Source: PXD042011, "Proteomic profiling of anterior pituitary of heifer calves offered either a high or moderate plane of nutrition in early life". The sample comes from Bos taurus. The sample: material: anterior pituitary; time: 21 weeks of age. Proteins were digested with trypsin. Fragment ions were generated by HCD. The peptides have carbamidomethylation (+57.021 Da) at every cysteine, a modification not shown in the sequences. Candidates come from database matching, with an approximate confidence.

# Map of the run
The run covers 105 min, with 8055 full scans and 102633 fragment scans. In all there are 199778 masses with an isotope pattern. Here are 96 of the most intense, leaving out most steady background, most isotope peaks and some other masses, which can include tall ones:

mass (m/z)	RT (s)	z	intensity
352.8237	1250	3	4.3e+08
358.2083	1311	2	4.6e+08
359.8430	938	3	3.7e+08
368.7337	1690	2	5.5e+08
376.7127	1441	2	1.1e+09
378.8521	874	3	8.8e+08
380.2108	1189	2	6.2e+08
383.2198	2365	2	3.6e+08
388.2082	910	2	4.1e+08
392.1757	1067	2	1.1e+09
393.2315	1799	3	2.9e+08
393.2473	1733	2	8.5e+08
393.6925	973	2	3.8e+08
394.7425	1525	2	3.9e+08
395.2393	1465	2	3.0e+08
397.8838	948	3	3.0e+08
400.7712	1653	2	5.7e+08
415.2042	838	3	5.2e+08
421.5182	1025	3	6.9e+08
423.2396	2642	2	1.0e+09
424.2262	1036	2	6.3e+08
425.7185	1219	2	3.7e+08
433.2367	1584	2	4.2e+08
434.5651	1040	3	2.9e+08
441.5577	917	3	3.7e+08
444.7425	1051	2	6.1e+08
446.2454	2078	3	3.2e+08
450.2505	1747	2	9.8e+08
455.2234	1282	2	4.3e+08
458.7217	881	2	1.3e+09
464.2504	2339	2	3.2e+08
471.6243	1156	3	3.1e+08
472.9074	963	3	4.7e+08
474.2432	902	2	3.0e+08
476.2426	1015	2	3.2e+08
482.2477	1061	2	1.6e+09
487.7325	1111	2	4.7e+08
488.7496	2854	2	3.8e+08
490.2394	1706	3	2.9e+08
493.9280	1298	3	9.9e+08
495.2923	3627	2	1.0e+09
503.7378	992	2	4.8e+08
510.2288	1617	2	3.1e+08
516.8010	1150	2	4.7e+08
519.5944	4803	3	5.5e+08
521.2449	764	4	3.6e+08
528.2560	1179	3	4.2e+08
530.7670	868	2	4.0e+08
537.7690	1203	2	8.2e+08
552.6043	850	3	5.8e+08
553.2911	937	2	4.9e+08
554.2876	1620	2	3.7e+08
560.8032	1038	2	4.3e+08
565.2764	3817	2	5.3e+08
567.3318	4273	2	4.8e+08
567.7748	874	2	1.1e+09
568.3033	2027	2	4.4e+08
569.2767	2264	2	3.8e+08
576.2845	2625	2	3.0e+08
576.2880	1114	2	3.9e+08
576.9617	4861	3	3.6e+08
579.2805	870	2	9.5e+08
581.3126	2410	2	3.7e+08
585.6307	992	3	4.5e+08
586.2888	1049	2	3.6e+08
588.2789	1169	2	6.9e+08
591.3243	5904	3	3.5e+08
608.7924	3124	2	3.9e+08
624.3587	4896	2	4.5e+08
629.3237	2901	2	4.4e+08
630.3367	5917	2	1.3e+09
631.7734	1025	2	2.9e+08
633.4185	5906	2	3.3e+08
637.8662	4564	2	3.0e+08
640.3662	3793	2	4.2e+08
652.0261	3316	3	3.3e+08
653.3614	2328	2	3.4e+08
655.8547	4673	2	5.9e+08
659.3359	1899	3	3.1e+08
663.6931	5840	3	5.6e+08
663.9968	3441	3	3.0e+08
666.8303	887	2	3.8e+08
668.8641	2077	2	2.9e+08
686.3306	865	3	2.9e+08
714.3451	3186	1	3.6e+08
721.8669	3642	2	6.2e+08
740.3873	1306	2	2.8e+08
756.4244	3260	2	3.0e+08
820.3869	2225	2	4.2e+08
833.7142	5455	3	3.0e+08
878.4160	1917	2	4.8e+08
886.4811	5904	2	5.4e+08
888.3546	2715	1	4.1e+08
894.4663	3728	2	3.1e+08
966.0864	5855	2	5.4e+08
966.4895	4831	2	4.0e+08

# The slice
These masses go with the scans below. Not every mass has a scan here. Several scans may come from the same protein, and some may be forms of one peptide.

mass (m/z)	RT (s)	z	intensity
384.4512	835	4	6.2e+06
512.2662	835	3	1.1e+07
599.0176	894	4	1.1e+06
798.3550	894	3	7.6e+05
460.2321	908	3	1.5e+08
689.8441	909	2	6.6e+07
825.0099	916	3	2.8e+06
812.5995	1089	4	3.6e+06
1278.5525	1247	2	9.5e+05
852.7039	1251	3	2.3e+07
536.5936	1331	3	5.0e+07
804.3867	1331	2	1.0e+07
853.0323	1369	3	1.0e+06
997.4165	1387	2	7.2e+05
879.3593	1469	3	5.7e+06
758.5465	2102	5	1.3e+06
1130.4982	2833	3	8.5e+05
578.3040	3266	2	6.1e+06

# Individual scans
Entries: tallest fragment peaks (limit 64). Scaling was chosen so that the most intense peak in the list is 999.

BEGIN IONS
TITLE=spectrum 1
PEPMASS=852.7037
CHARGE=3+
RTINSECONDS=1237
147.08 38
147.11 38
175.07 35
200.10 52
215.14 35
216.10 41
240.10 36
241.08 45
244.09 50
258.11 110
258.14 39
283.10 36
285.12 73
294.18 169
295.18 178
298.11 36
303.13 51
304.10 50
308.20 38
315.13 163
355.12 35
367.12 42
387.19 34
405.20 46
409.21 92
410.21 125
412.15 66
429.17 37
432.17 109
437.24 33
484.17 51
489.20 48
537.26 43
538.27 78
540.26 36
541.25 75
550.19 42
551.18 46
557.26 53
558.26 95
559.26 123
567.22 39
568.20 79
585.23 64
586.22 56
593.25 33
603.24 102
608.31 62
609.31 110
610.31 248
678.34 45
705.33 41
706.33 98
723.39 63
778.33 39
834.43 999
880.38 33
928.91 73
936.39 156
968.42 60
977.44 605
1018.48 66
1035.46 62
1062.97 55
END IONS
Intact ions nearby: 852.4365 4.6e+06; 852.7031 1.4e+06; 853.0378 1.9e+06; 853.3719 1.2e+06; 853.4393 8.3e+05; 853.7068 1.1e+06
Fragment matches: {"a2+": 147.08, "y1+": 147.11, "b2+": 175.07, "internal-GTG": 216.10, "y2-H2O+": 258.14, "b3-H2O+": 285.12, "b3+": 303.13, "internal-PPL": 308.20, "internal-QEG": 315.13, "y3-H2O+": 387.19, "y3+": 405.20, "internal-QEGN": 429.17, "b4+": 432.17, "internal-PPLE": 437.24, "b5+": 489.20, "b6-H2O+": 585.23, "b6-NH3+": 586.22, "b6+": 603.24, "y7+": 778.33, "y16++": 880.38, "y17++": 928.91, "y9+": 936.39, "y18-H2O++": 968.42, "y18++": 977.44, "y10+": 1035.46, "y20++": 1062.97}
Sequences that fit:
1) SSQEGNPPLEEESHVGTGNSDEEK (0.99)

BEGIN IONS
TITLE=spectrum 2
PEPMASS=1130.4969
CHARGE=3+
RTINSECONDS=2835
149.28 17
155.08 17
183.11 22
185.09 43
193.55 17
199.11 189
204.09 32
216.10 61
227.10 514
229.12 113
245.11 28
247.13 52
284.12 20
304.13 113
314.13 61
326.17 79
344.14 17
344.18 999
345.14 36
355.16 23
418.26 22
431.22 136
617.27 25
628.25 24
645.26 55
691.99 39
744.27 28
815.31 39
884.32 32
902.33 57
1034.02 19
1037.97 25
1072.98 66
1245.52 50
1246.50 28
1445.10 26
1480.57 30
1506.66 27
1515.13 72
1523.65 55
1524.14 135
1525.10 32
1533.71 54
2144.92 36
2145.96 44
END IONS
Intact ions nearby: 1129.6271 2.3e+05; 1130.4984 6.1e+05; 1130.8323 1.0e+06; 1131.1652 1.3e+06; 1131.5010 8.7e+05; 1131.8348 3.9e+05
Fragment matches: {"internal-PG": 155.08, "internal-SP": 185.09, "internal-PE-CO": 199.11, "b2+": 216.10, "internal-PE": 227.10, "y2-H2O+": 229.12, "y2+": 247.13, "internal-PEG": 284.12, "internal-SPE": 314.13, "y3-H2O+": 326.17, "y3+": 344.18, "b3+": 345.14, "internal-PQE": 355.16, "y4+": 431.22, "y6+": 617.27, "b5+": 645.26, "b18++": 1072.98, "y12+": 1245.52, "b27-NH3++": 1515.13, "b27++": 1523.65, "b12+": 1533.71}
Sequences that fit:
1) SQENWPQELQRHPEGQEAPGESEEDASPEV (0.90)

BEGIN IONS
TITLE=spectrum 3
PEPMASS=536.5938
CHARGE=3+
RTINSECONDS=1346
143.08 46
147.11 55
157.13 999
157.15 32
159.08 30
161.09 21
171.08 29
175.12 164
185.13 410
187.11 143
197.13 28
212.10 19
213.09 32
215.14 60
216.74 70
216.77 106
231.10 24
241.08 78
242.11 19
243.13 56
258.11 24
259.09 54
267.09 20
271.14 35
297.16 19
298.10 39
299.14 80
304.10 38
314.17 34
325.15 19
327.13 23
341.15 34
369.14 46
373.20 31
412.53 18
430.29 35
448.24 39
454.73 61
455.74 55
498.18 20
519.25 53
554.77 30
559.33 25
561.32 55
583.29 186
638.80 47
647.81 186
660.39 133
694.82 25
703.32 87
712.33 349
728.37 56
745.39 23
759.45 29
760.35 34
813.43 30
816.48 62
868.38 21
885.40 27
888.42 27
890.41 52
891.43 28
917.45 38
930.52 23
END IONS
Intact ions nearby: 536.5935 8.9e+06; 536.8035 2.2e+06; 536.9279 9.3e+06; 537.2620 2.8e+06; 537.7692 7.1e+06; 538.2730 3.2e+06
Fragment matches: {"a2+": 157.13, "y1+": 175.12, "b2+": 185.13, "internal-LE-CO": 215.14, "internal-EE-CO": 231.10, "internal-EE-H2O": 241.08, "internal-LE": 243.13, "internal-EGA": 258.11, "internal-EE": 259.09, "b3+": 314.17, "y6++": 373.20, "y3+": 430.29, "y7++": 454.73, "y8++": 519.25, "y9++": 554.77, "y4+": 559.33, "y10++": 583.29, "y11-H2O++": 638.80, "y11++": 647.81, "y12-H2O++": 703.32, "y12++": 712.33, "y6-NH3+": 728.37, "y6+": 745.39, "y13-NH3++": 760.35, "y7-NH3+": 891.43}
Sequences that fit:
1) ALEEGAEYGEEVRR (0.99)
Probable second peptide in the scan: AANGVVLATEK [z=2] - b2+ 143.08, y1+ 147.11, y4+ 448.24, y5+ 561.32, y6+ 660.39, y8+ 816.48

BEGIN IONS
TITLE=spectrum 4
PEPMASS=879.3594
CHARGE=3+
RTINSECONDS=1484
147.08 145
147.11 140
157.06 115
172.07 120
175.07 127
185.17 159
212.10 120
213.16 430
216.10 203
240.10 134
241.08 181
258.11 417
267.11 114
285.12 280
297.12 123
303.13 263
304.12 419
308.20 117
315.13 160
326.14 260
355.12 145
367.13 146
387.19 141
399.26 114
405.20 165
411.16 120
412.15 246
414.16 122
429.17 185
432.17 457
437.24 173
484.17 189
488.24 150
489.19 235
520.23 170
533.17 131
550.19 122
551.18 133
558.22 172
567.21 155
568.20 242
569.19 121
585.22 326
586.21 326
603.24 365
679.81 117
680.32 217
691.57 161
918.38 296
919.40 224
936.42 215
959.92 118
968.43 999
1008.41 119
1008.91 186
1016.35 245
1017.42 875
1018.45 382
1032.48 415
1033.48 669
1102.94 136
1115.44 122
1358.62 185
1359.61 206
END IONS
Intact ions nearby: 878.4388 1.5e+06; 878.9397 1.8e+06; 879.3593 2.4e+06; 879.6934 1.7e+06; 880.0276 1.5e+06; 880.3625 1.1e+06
Relative to scan 1, this peptide measures about 79.97 Da heavier. Shared peaks include scan 1's b2+, b3+, b4+, b5+, b6+, y1+ and y3+. Moved by the same mass, divided by the ion's charge: scan 1's y9+ to 1016.35, y10+ to 1115.44, y18++ to 1017.42, y20++ to 1102.94.
Fragment matches: {"a2+": 147.08, "y1+": 147.11, "b2-H2O+": 157.06, "internal-GN": 172.07, "b2+": 175.07, "internal-NP": 212.10, "internal-SQ": 216.10, "internal-QE-H2O": 240.10, "internal-QE": 258.11, "b3-H2O+": 285.12, "internal-QEG-H2O": 297.12, "b3+": 303.13, "internal-PPL": 308.20, "internal-QEG": 315.13, "y3-H2O+": 387.19, "y3+": 405.20, "b4-H2O+": 414.16, "internal-QEGN": 429.17, "b4+": 432.17, "internal-PPLE": 437.24, "b5+": 489.19, "y4+": 520.23, "y10++": 558.22, "b6-H2O+": 585.22, "b6-NH3+": 586.21, "b6+": 603.24, "y9-H3PO4+": 918.38, "y18-H3PO4++": 968.43, "y18-H2O++": 1008.41, "y18-NH3++": 1008.91, "y9+": 1016.35, "y18++": 1017.42, "y20++": 1102.94, "y10+": 1115.44}
Sequences that fit:
1) SSQEGNPPLEEESHVGT[Phospho]GNSDEEK (0.60)
2) SSQEGNPPLEEESHVGTGNS[Phospho]DEEK (0.25)
3) another sequence or form (0.15)

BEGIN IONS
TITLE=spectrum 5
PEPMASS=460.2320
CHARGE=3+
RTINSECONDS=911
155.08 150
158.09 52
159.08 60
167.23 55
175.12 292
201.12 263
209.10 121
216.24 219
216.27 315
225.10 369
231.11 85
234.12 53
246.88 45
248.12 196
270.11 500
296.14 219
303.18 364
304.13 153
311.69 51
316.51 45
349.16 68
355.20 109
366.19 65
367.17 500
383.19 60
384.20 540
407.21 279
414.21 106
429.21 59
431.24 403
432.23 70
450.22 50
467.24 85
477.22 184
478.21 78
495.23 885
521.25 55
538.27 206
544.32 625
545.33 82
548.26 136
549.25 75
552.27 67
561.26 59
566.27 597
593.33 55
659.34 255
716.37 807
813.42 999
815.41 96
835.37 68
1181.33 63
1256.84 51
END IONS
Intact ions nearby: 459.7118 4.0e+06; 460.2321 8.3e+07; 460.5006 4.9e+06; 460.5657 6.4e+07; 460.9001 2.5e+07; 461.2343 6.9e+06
Fragment matches: {"internal-PG": 155.08, "y1-NH3+": 158.09, "internal-SA": 159.08, "y1+": 175.12, "b2+": 225.10, "b5++": 248.12, "internal-PGD": 270.11, "b3+": 296.14, "y3+": 303.18, "b4-H2O+": 349.16, "b4+": 367.17, "internal-PGDL": 383.19, "y8++": 407.21, "y4-NH3+": 414.21, "y4+": 431.24, "a5+": 467.24, "b5-H2O+": 477.22, "b5+": 495.23, "a6+": 538.27, "y5+": 544.32, "b6-H2O+": 548.26, "b6+": 566.27, "y6+": 659.34, "y7+": 716.37, "y8+": 813.42, "b9+": 835.37}
Sequences that fit:
1) HSAAQAPGDLQGAR (0.99)

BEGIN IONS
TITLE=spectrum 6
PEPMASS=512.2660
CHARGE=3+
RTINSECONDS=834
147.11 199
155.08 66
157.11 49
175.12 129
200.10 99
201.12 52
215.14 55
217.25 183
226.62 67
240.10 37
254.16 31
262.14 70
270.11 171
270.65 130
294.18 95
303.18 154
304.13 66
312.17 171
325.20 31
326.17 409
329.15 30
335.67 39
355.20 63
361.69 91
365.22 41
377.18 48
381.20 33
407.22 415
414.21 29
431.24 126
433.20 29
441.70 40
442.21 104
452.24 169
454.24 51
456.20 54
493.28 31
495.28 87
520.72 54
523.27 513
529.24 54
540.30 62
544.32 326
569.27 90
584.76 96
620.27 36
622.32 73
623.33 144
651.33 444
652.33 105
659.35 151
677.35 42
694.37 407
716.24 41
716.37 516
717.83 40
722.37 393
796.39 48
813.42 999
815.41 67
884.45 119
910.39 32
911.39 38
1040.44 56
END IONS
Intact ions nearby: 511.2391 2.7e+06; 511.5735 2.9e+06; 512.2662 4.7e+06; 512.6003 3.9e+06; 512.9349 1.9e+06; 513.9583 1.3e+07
Against scan 5, the neutral mass is about 156.10 Da heavier. Shared peaks include that scan's y1+, y3+, y4+, y5+, y6+, y7+, y8+ and y8++. Shifted by that mass, divided by the ion's charge: scan 5's b2+ to 381.20 (b3+ here), b3+ to 452.24 (b4+ here), b4+ to 523.27 (b5+ here), b5+ to 651.33 (b6+ here), b5++ to 326.17 (b6++ here).
Fragment matches: {"internal-PG": 155.08, "y1-H2O+": 157.11, "y1+": 175.12, "internal-AQ": 200.10, "b4++": 226.62, "b5++": 262.14, "internal-PGD": 270.11, "y3+": 303.18, "b6++": 326.17, "b7++": 361.69, "b3+": 381.20, "y8++": 407.22, "y4-NH3+": 414.21, "y4+": 431.24, "b4+": 452.24, "a5+": 495.28, "b5+": 523.27, "y5+": 544.32, "a6+": 623.33, "b6+": 651.33, "y6+": 659.35, "a7+": 694.37, "y7+": 716.37, "b7+": 722.37, "y8-NH3+": 796.39, "y8+": 813.42}
Sequences that fit:
1) RHSAAQAPGDLQGAR (0.99)

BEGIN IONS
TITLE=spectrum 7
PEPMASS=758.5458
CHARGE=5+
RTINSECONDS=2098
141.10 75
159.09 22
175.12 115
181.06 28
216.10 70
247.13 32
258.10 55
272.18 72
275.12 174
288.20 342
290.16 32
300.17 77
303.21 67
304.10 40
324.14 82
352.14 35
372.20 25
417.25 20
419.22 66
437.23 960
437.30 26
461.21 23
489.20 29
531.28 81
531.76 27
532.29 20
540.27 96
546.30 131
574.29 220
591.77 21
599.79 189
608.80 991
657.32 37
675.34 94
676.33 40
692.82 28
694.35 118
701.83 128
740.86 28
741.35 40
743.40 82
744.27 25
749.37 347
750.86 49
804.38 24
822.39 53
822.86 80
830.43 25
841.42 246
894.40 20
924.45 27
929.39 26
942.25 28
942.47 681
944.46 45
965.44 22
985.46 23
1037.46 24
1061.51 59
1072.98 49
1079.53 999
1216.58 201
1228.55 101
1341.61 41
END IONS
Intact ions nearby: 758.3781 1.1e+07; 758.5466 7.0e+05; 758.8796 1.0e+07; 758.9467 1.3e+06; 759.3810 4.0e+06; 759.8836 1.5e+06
Compared with scan 2, this peptide measures about 399.22 Da heavier. Recurring here: scan 2's b2+ and b18++. Shifted by that mass: scan 2's y3+ to 743.40 (y6+ here), y4+ to 830.43 (y7+ here).
Fragment matches: {"immonium W": 159.09, "y1+": 175.12, "b2+": 216.10, "y2+": 303.21, "y6++": 372.20, "y6+": 743.40, "y15++": 822.86, "y7+": 830.43, "b17++": 1037.46, "b18++": 1072.98}
Sequences that fit:
1) SQENWPQELQRHPEGQEAPGESEEDASPEVDKR (0.60)
2) another sequence or form (0.40)

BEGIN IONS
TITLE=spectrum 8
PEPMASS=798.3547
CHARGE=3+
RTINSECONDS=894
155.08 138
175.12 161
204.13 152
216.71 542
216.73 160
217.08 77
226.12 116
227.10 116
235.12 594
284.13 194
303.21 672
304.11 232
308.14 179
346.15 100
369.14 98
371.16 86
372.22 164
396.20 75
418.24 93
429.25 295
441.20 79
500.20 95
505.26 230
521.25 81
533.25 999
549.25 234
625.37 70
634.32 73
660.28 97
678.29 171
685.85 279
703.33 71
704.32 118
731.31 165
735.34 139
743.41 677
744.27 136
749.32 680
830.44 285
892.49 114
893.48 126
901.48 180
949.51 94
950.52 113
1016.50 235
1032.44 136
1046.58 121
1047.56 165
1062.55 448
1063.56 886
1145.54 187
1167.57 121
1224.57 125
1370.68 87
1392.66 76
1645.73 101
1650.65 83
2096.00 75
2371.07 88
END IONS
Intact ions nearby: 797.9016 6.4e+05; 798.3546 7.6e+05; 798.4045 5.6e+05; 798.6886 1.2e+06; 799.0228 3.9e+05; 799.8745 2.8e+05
Fragment matches: {"y1+": 175.12, "internal-APG": 226.12, "b2+": 235.12, "internal-PEG": 284.13, "y2+": 303.21, "b3-H2O+": 346.15, "internal-PGES": 371.16, "y3+": 418.24, "internal-PEVD": 441.20, "internal-PGESE": 500.20, "b5+": 549.25, "b6-H2O+": 660.28, "b6+": 678.29, "b7-H2O+": 731.31, "y6+": 743.41, "b7+": 749.32, "y7+": 830.44, "y8+": 901.48, "y9+": 1016.50, "b10+": 1032.44, "y10+": 1145.54, "b16+": 1650.65}
Sequences that fit:
1) HPEGQEAPGESEEDASPEVDKR (0.99)

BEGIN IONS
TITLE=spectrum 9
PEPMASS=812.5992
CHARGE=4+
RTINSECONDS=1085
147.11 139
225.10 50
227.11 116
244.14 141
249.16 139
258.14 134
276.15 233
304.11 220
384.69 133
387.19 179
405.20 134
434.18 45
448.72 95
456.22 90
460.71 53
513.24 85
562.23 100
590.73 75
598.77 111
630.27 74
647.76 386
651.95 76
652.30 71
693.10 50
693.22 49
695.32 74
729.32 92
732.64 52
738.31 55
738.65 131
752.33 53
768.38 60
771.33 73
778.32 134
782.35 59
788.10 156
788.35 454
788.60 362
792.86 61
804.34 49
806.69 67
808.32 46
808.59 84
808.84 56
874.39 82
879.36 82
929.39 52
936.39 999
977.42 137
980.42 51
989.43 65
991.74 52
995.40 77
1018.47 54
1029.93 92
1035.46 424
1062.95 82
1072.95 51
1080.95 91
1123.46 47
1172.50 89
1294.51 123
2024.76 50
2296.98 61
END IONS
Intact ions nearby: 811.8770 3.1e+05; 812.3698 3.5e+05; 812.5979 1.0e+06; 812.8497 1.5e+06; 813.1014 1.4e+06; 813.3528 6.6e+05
Relative to scan 1, the neutral mass is about 691.28 Da heavier. The peaks in common include scan 1's y1+, y3+, y7+, y9+, y10+ and y18++. Moved by the same mass: scan 1's b4+ to 1123.46 (b9+ here), b6+ to 1294.51 (b11+ here).
Fragment matches: {"y1+": 147.11, "internal-SH": 225.10, "b2-NH3+": 227.11, "b2+": 244.14, "y2-H2O+": 258.14, "y2+": 276.15, "b7-H3PO4++": 384.69, "y3-H2O+": 387.19, "y3+": 405.20, "b8-H3PO4++": 448.72, "b4+": 456.22, "b9-H3PO4++": 513.24, "b9++": 562.23, "b10++": 590.73, "b11-H3PO4++": 598.77, "y12++": 630.27, "b11++": 647.76, "internal-PPLEEE": 695.32, "b19+++": 738.31, "b7-H3PO4+": 768.38, "b20+++": 771.33, "y7+": 778.32, "precursor-H3PO4++++": 788.10, "precursor-H3PO4++++ M+1": 788.35, "precursor-H3PO4++++ M+2": 788.60, "y8+": 879.36, "y9+": 936.39, "y18++": 977.42, "b18-NH3++": 1029.93, "y10+": 1035.46, "b9+": 1123.46, "y11+": 1172.50, "b11+": 1294.51}
Sequences that fit:
1) SRPDRSS[Phospho]QEGNPPLEEESHVGTGNSDEEK (0.60)
2) SRPDRS[Phospho]SQEGNPPLEEESHVGTGNSDEEK (0.40)

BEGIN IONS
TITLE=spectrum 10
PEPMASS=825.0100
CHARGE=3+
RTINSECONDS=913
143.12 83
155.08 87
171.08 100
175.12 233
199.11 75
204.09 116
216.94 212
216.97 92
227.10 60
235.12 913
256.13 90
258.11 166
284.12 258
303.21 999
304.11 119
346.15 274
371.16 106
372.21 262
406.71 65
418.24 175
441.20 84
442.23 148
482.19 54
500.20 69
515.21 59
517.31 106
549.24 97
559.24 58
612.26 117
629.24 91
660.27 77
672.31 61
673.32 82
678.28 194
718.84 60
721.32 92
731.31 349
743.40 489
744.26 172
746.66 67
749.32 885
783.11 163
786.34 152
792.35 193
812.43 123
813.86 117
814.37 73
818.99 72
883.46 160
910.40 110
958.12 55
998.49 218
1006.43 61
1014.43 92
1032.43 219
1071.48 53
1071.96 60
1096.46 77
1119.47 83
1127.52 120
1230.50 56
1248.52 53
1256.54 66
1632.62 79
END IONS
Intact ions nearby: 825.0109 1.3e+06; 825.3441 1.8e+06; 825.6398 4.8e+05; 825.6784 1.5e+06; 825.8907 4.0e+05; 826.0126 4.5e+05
Against scan 8, the neutral mass is about 79.97 Da heavier. Recurring here: scan 8's b5+, b6+, b7+, b10+, y1+, y2+, y3+ and y6+. Shifted by that mass: that scan's y7+ to 910.40, y9+ to 1096.46.
Fragment matches: {"internal-PG": 155.08, "y1+": 175.12, "internal-PE-CO": 199.11, "internal-PE": 227.10, "b2+": 235.12, "internal-QE": 258.11, "internal-PEG": 284.12, "y2+": 303.21, "b3-H2O+": 346.15, "internal-PGES": 371.16, "y6++": 372.21, "y7-H3PO4++": 406.71, "y3+": 418.24, "internal-PEVD": 441.20, "y8-H3PO4++": 442.23, "internal-PGESE": 500.20, "y4+": 517.31, "b5+": 549.24, "internal-PEGQEA": 612.26, "internal-PGESEE": 629.24, "b6-H2O+": 660.27, "y12-H3PO4++": 672.31, "b6+": 678.28, "b7-H2O+": 731.31, "y6+": 743.40, "b7+": 749.32, "precursor-H3PO4+++": 792.35, "y7-H3PO4+": 812.43, "y15-H3PO4++": 813.86, "y8-H3PO4+": 883.46, "y7+": 910.40, "y9-H3PO4+": 998.49, "b10-H2O+": 1014.43, "b10+": 1032.43, "y9+": 1096.46, "b11+": 1119.47, "y10-H3PO4+": 1127.52, "b12-H2O+": 1230.50, "b12+": 1248.52}
Sequences that fit:
1) HPEGQEAPGESEEDAS[Phospho]PEVDKR (0.99)

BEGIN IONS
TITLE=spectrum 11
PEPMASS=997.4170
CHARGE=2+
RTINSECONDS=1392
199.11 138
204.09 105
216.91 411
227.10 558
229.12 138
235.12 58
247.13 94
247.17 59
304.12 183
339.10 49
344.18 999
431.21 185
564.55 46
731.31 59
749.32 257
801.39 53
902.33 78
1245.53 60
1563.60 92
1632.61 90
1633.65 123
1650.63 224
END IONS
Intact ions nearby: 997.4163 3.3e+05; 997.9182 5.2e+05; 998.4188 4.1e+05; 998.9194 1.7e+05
Compared with scan 8, this peptide measures about 399.22 Da lighter. Recurring here: that scan's b2+, b7+ and b16+. Shifted by that mass: that scan's y6+ to 344.18 (y3+ here), y7+ to 431.21 (y4+ here).
Fragment matches: {"internal-PE-CO": 199.11, "internal-PE": 227.10, "y2-H2O+": 229.12, "b2+": 235.12, "y2+": 247.13, "y3+": 344.18, "y4+": 431.21, "b7-H2O+": 731.31, "b7+": 749.32, "b15+": 1563.60, "b16+": 1650.63}
Sequences that fit:
1) HPEGQEAPGESEEDASPEV (0.90)

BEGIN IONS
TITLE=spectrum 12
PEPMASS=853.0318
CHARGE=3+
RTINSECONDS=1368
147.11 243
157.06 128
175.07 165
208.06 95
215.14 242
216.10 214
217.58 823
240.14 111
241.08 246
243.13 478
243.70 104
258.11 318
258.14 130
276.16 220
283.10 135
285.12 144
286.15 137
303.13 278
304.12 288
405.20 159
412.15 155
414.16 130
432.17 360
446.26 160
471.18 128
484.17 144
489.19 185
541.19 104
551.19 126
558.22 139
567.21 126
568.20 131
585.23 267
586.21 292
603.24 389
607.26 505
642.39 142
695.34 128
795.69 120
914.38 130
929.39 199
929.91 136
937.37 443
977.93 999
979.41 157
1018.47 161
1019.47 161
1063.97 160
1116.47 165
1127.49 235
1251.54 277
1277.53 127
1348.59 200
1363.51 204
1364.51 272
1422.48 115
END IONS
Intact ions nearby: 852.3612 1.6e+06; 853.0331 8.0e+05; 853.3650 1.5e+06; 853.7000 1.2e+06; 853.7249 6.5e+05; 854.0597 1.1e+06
Relative to scan 1, the neutral mass is about 0.98 Da heavier. The peaks in common include that scan's b2+, b3+, b4+, b5+, b6+, y1+ and y3+. Shifted by that mass, divided by the ion's charge: scan 1's y9+ to 937.37, y18++ to 977.93.
Fragment matches: {"y1+": 147.11, "b2-H2O+": 157.06, "b2+": 175.07, "internal-LE-CO": 215.14, "internal-SQ": 216.10, "internal-LE": 243.13, "internal-QE": 258.11, "y2-H2O+": 258.14, "y2+": 276.16, "b3-H2O+": 285.12, "b3+": 303.13, "y3+": 405.20, "b4-H2O+": 414.16, "b4+": 432.17, "b5-H2O+": 471.18, "b5+": 489.19, "b6-H2O+": 585.23, "b6-NH3+": 586.21, "b6+": 603.24, "y5+": 607.26, "y9+": 937.37, "y18++": 977.93}
Sequences that fit:
1) SSQEGNPPLEEESHVGTGN[Deamidated]SDEEK (0.85)
2) another sequence or form (0.15)

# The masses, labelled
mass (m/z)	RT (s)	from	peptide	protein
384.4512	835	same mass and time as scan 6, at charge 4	RHSAAQAPGDLQGAR	CHGB
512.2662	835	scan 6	RHSAAQAPGDLQGAR	CHGB
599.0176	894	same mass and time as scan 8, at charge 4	HPEGQEAPGESEEDASPEVDKR	CHGB
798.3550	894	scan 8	HPEGQEAPGESEEDASPEVDKR	CHGB
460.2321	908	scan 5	HSAAQAPGDLQGAR	CHGB
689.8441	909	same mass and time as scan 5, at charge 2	HSAAQAPGDLQGAR	CHGB
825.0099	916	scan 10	HPEGQEAPGESEEDAS[Phospho]PEVDKR	CHGB
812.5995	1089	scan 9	SRPDRSS[Phospho]QEGNPPLEEESHVGTGNSDEEK (site uncertain)	CHGB
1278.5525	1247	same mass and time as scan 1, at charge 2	SSQEGNPPLEEESHVGTGNSDEEK	CHGB
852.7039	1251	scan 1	SSQEGNPPLEEESHVGTGNSDEEK	CHGB
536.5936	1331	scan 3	ALEEGAEYGEEVRR	CHGB
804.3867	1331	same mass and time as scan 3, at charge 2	ALEEGAEYGEEVRR	CHGB
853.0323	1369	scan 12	SSQEGNPPLEEESHVGTGN[Deamidated]SDEEK	CHGB
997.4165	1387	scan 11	HPEGQEAPGESEEDASPEV	CHGB
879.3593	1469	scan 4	SSQEGNPPLEEESHVGT[Phospho]GNSDEEK (site uncertain)	CHGB
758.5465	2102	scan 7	SQENWPQELQRHPEGQEAPGESEEDASPEVDKR (uncertain)	CHGB, if the peptide is right
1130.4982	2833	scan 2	SQENWPQELQRHPEGQEAPGESEEDASPEV	CHGB
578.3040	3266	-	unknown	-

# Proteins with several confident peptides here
- Scans 1, 2, 3, 4, 5, 6, 8, 9, 10, 11 and 12: 8 peptides of Secretogranin-1 (CHGB, P23389). These scans cover residues 228-260, 271-299 and 308-335 of its 646 residues. Scan 7 may belong here too.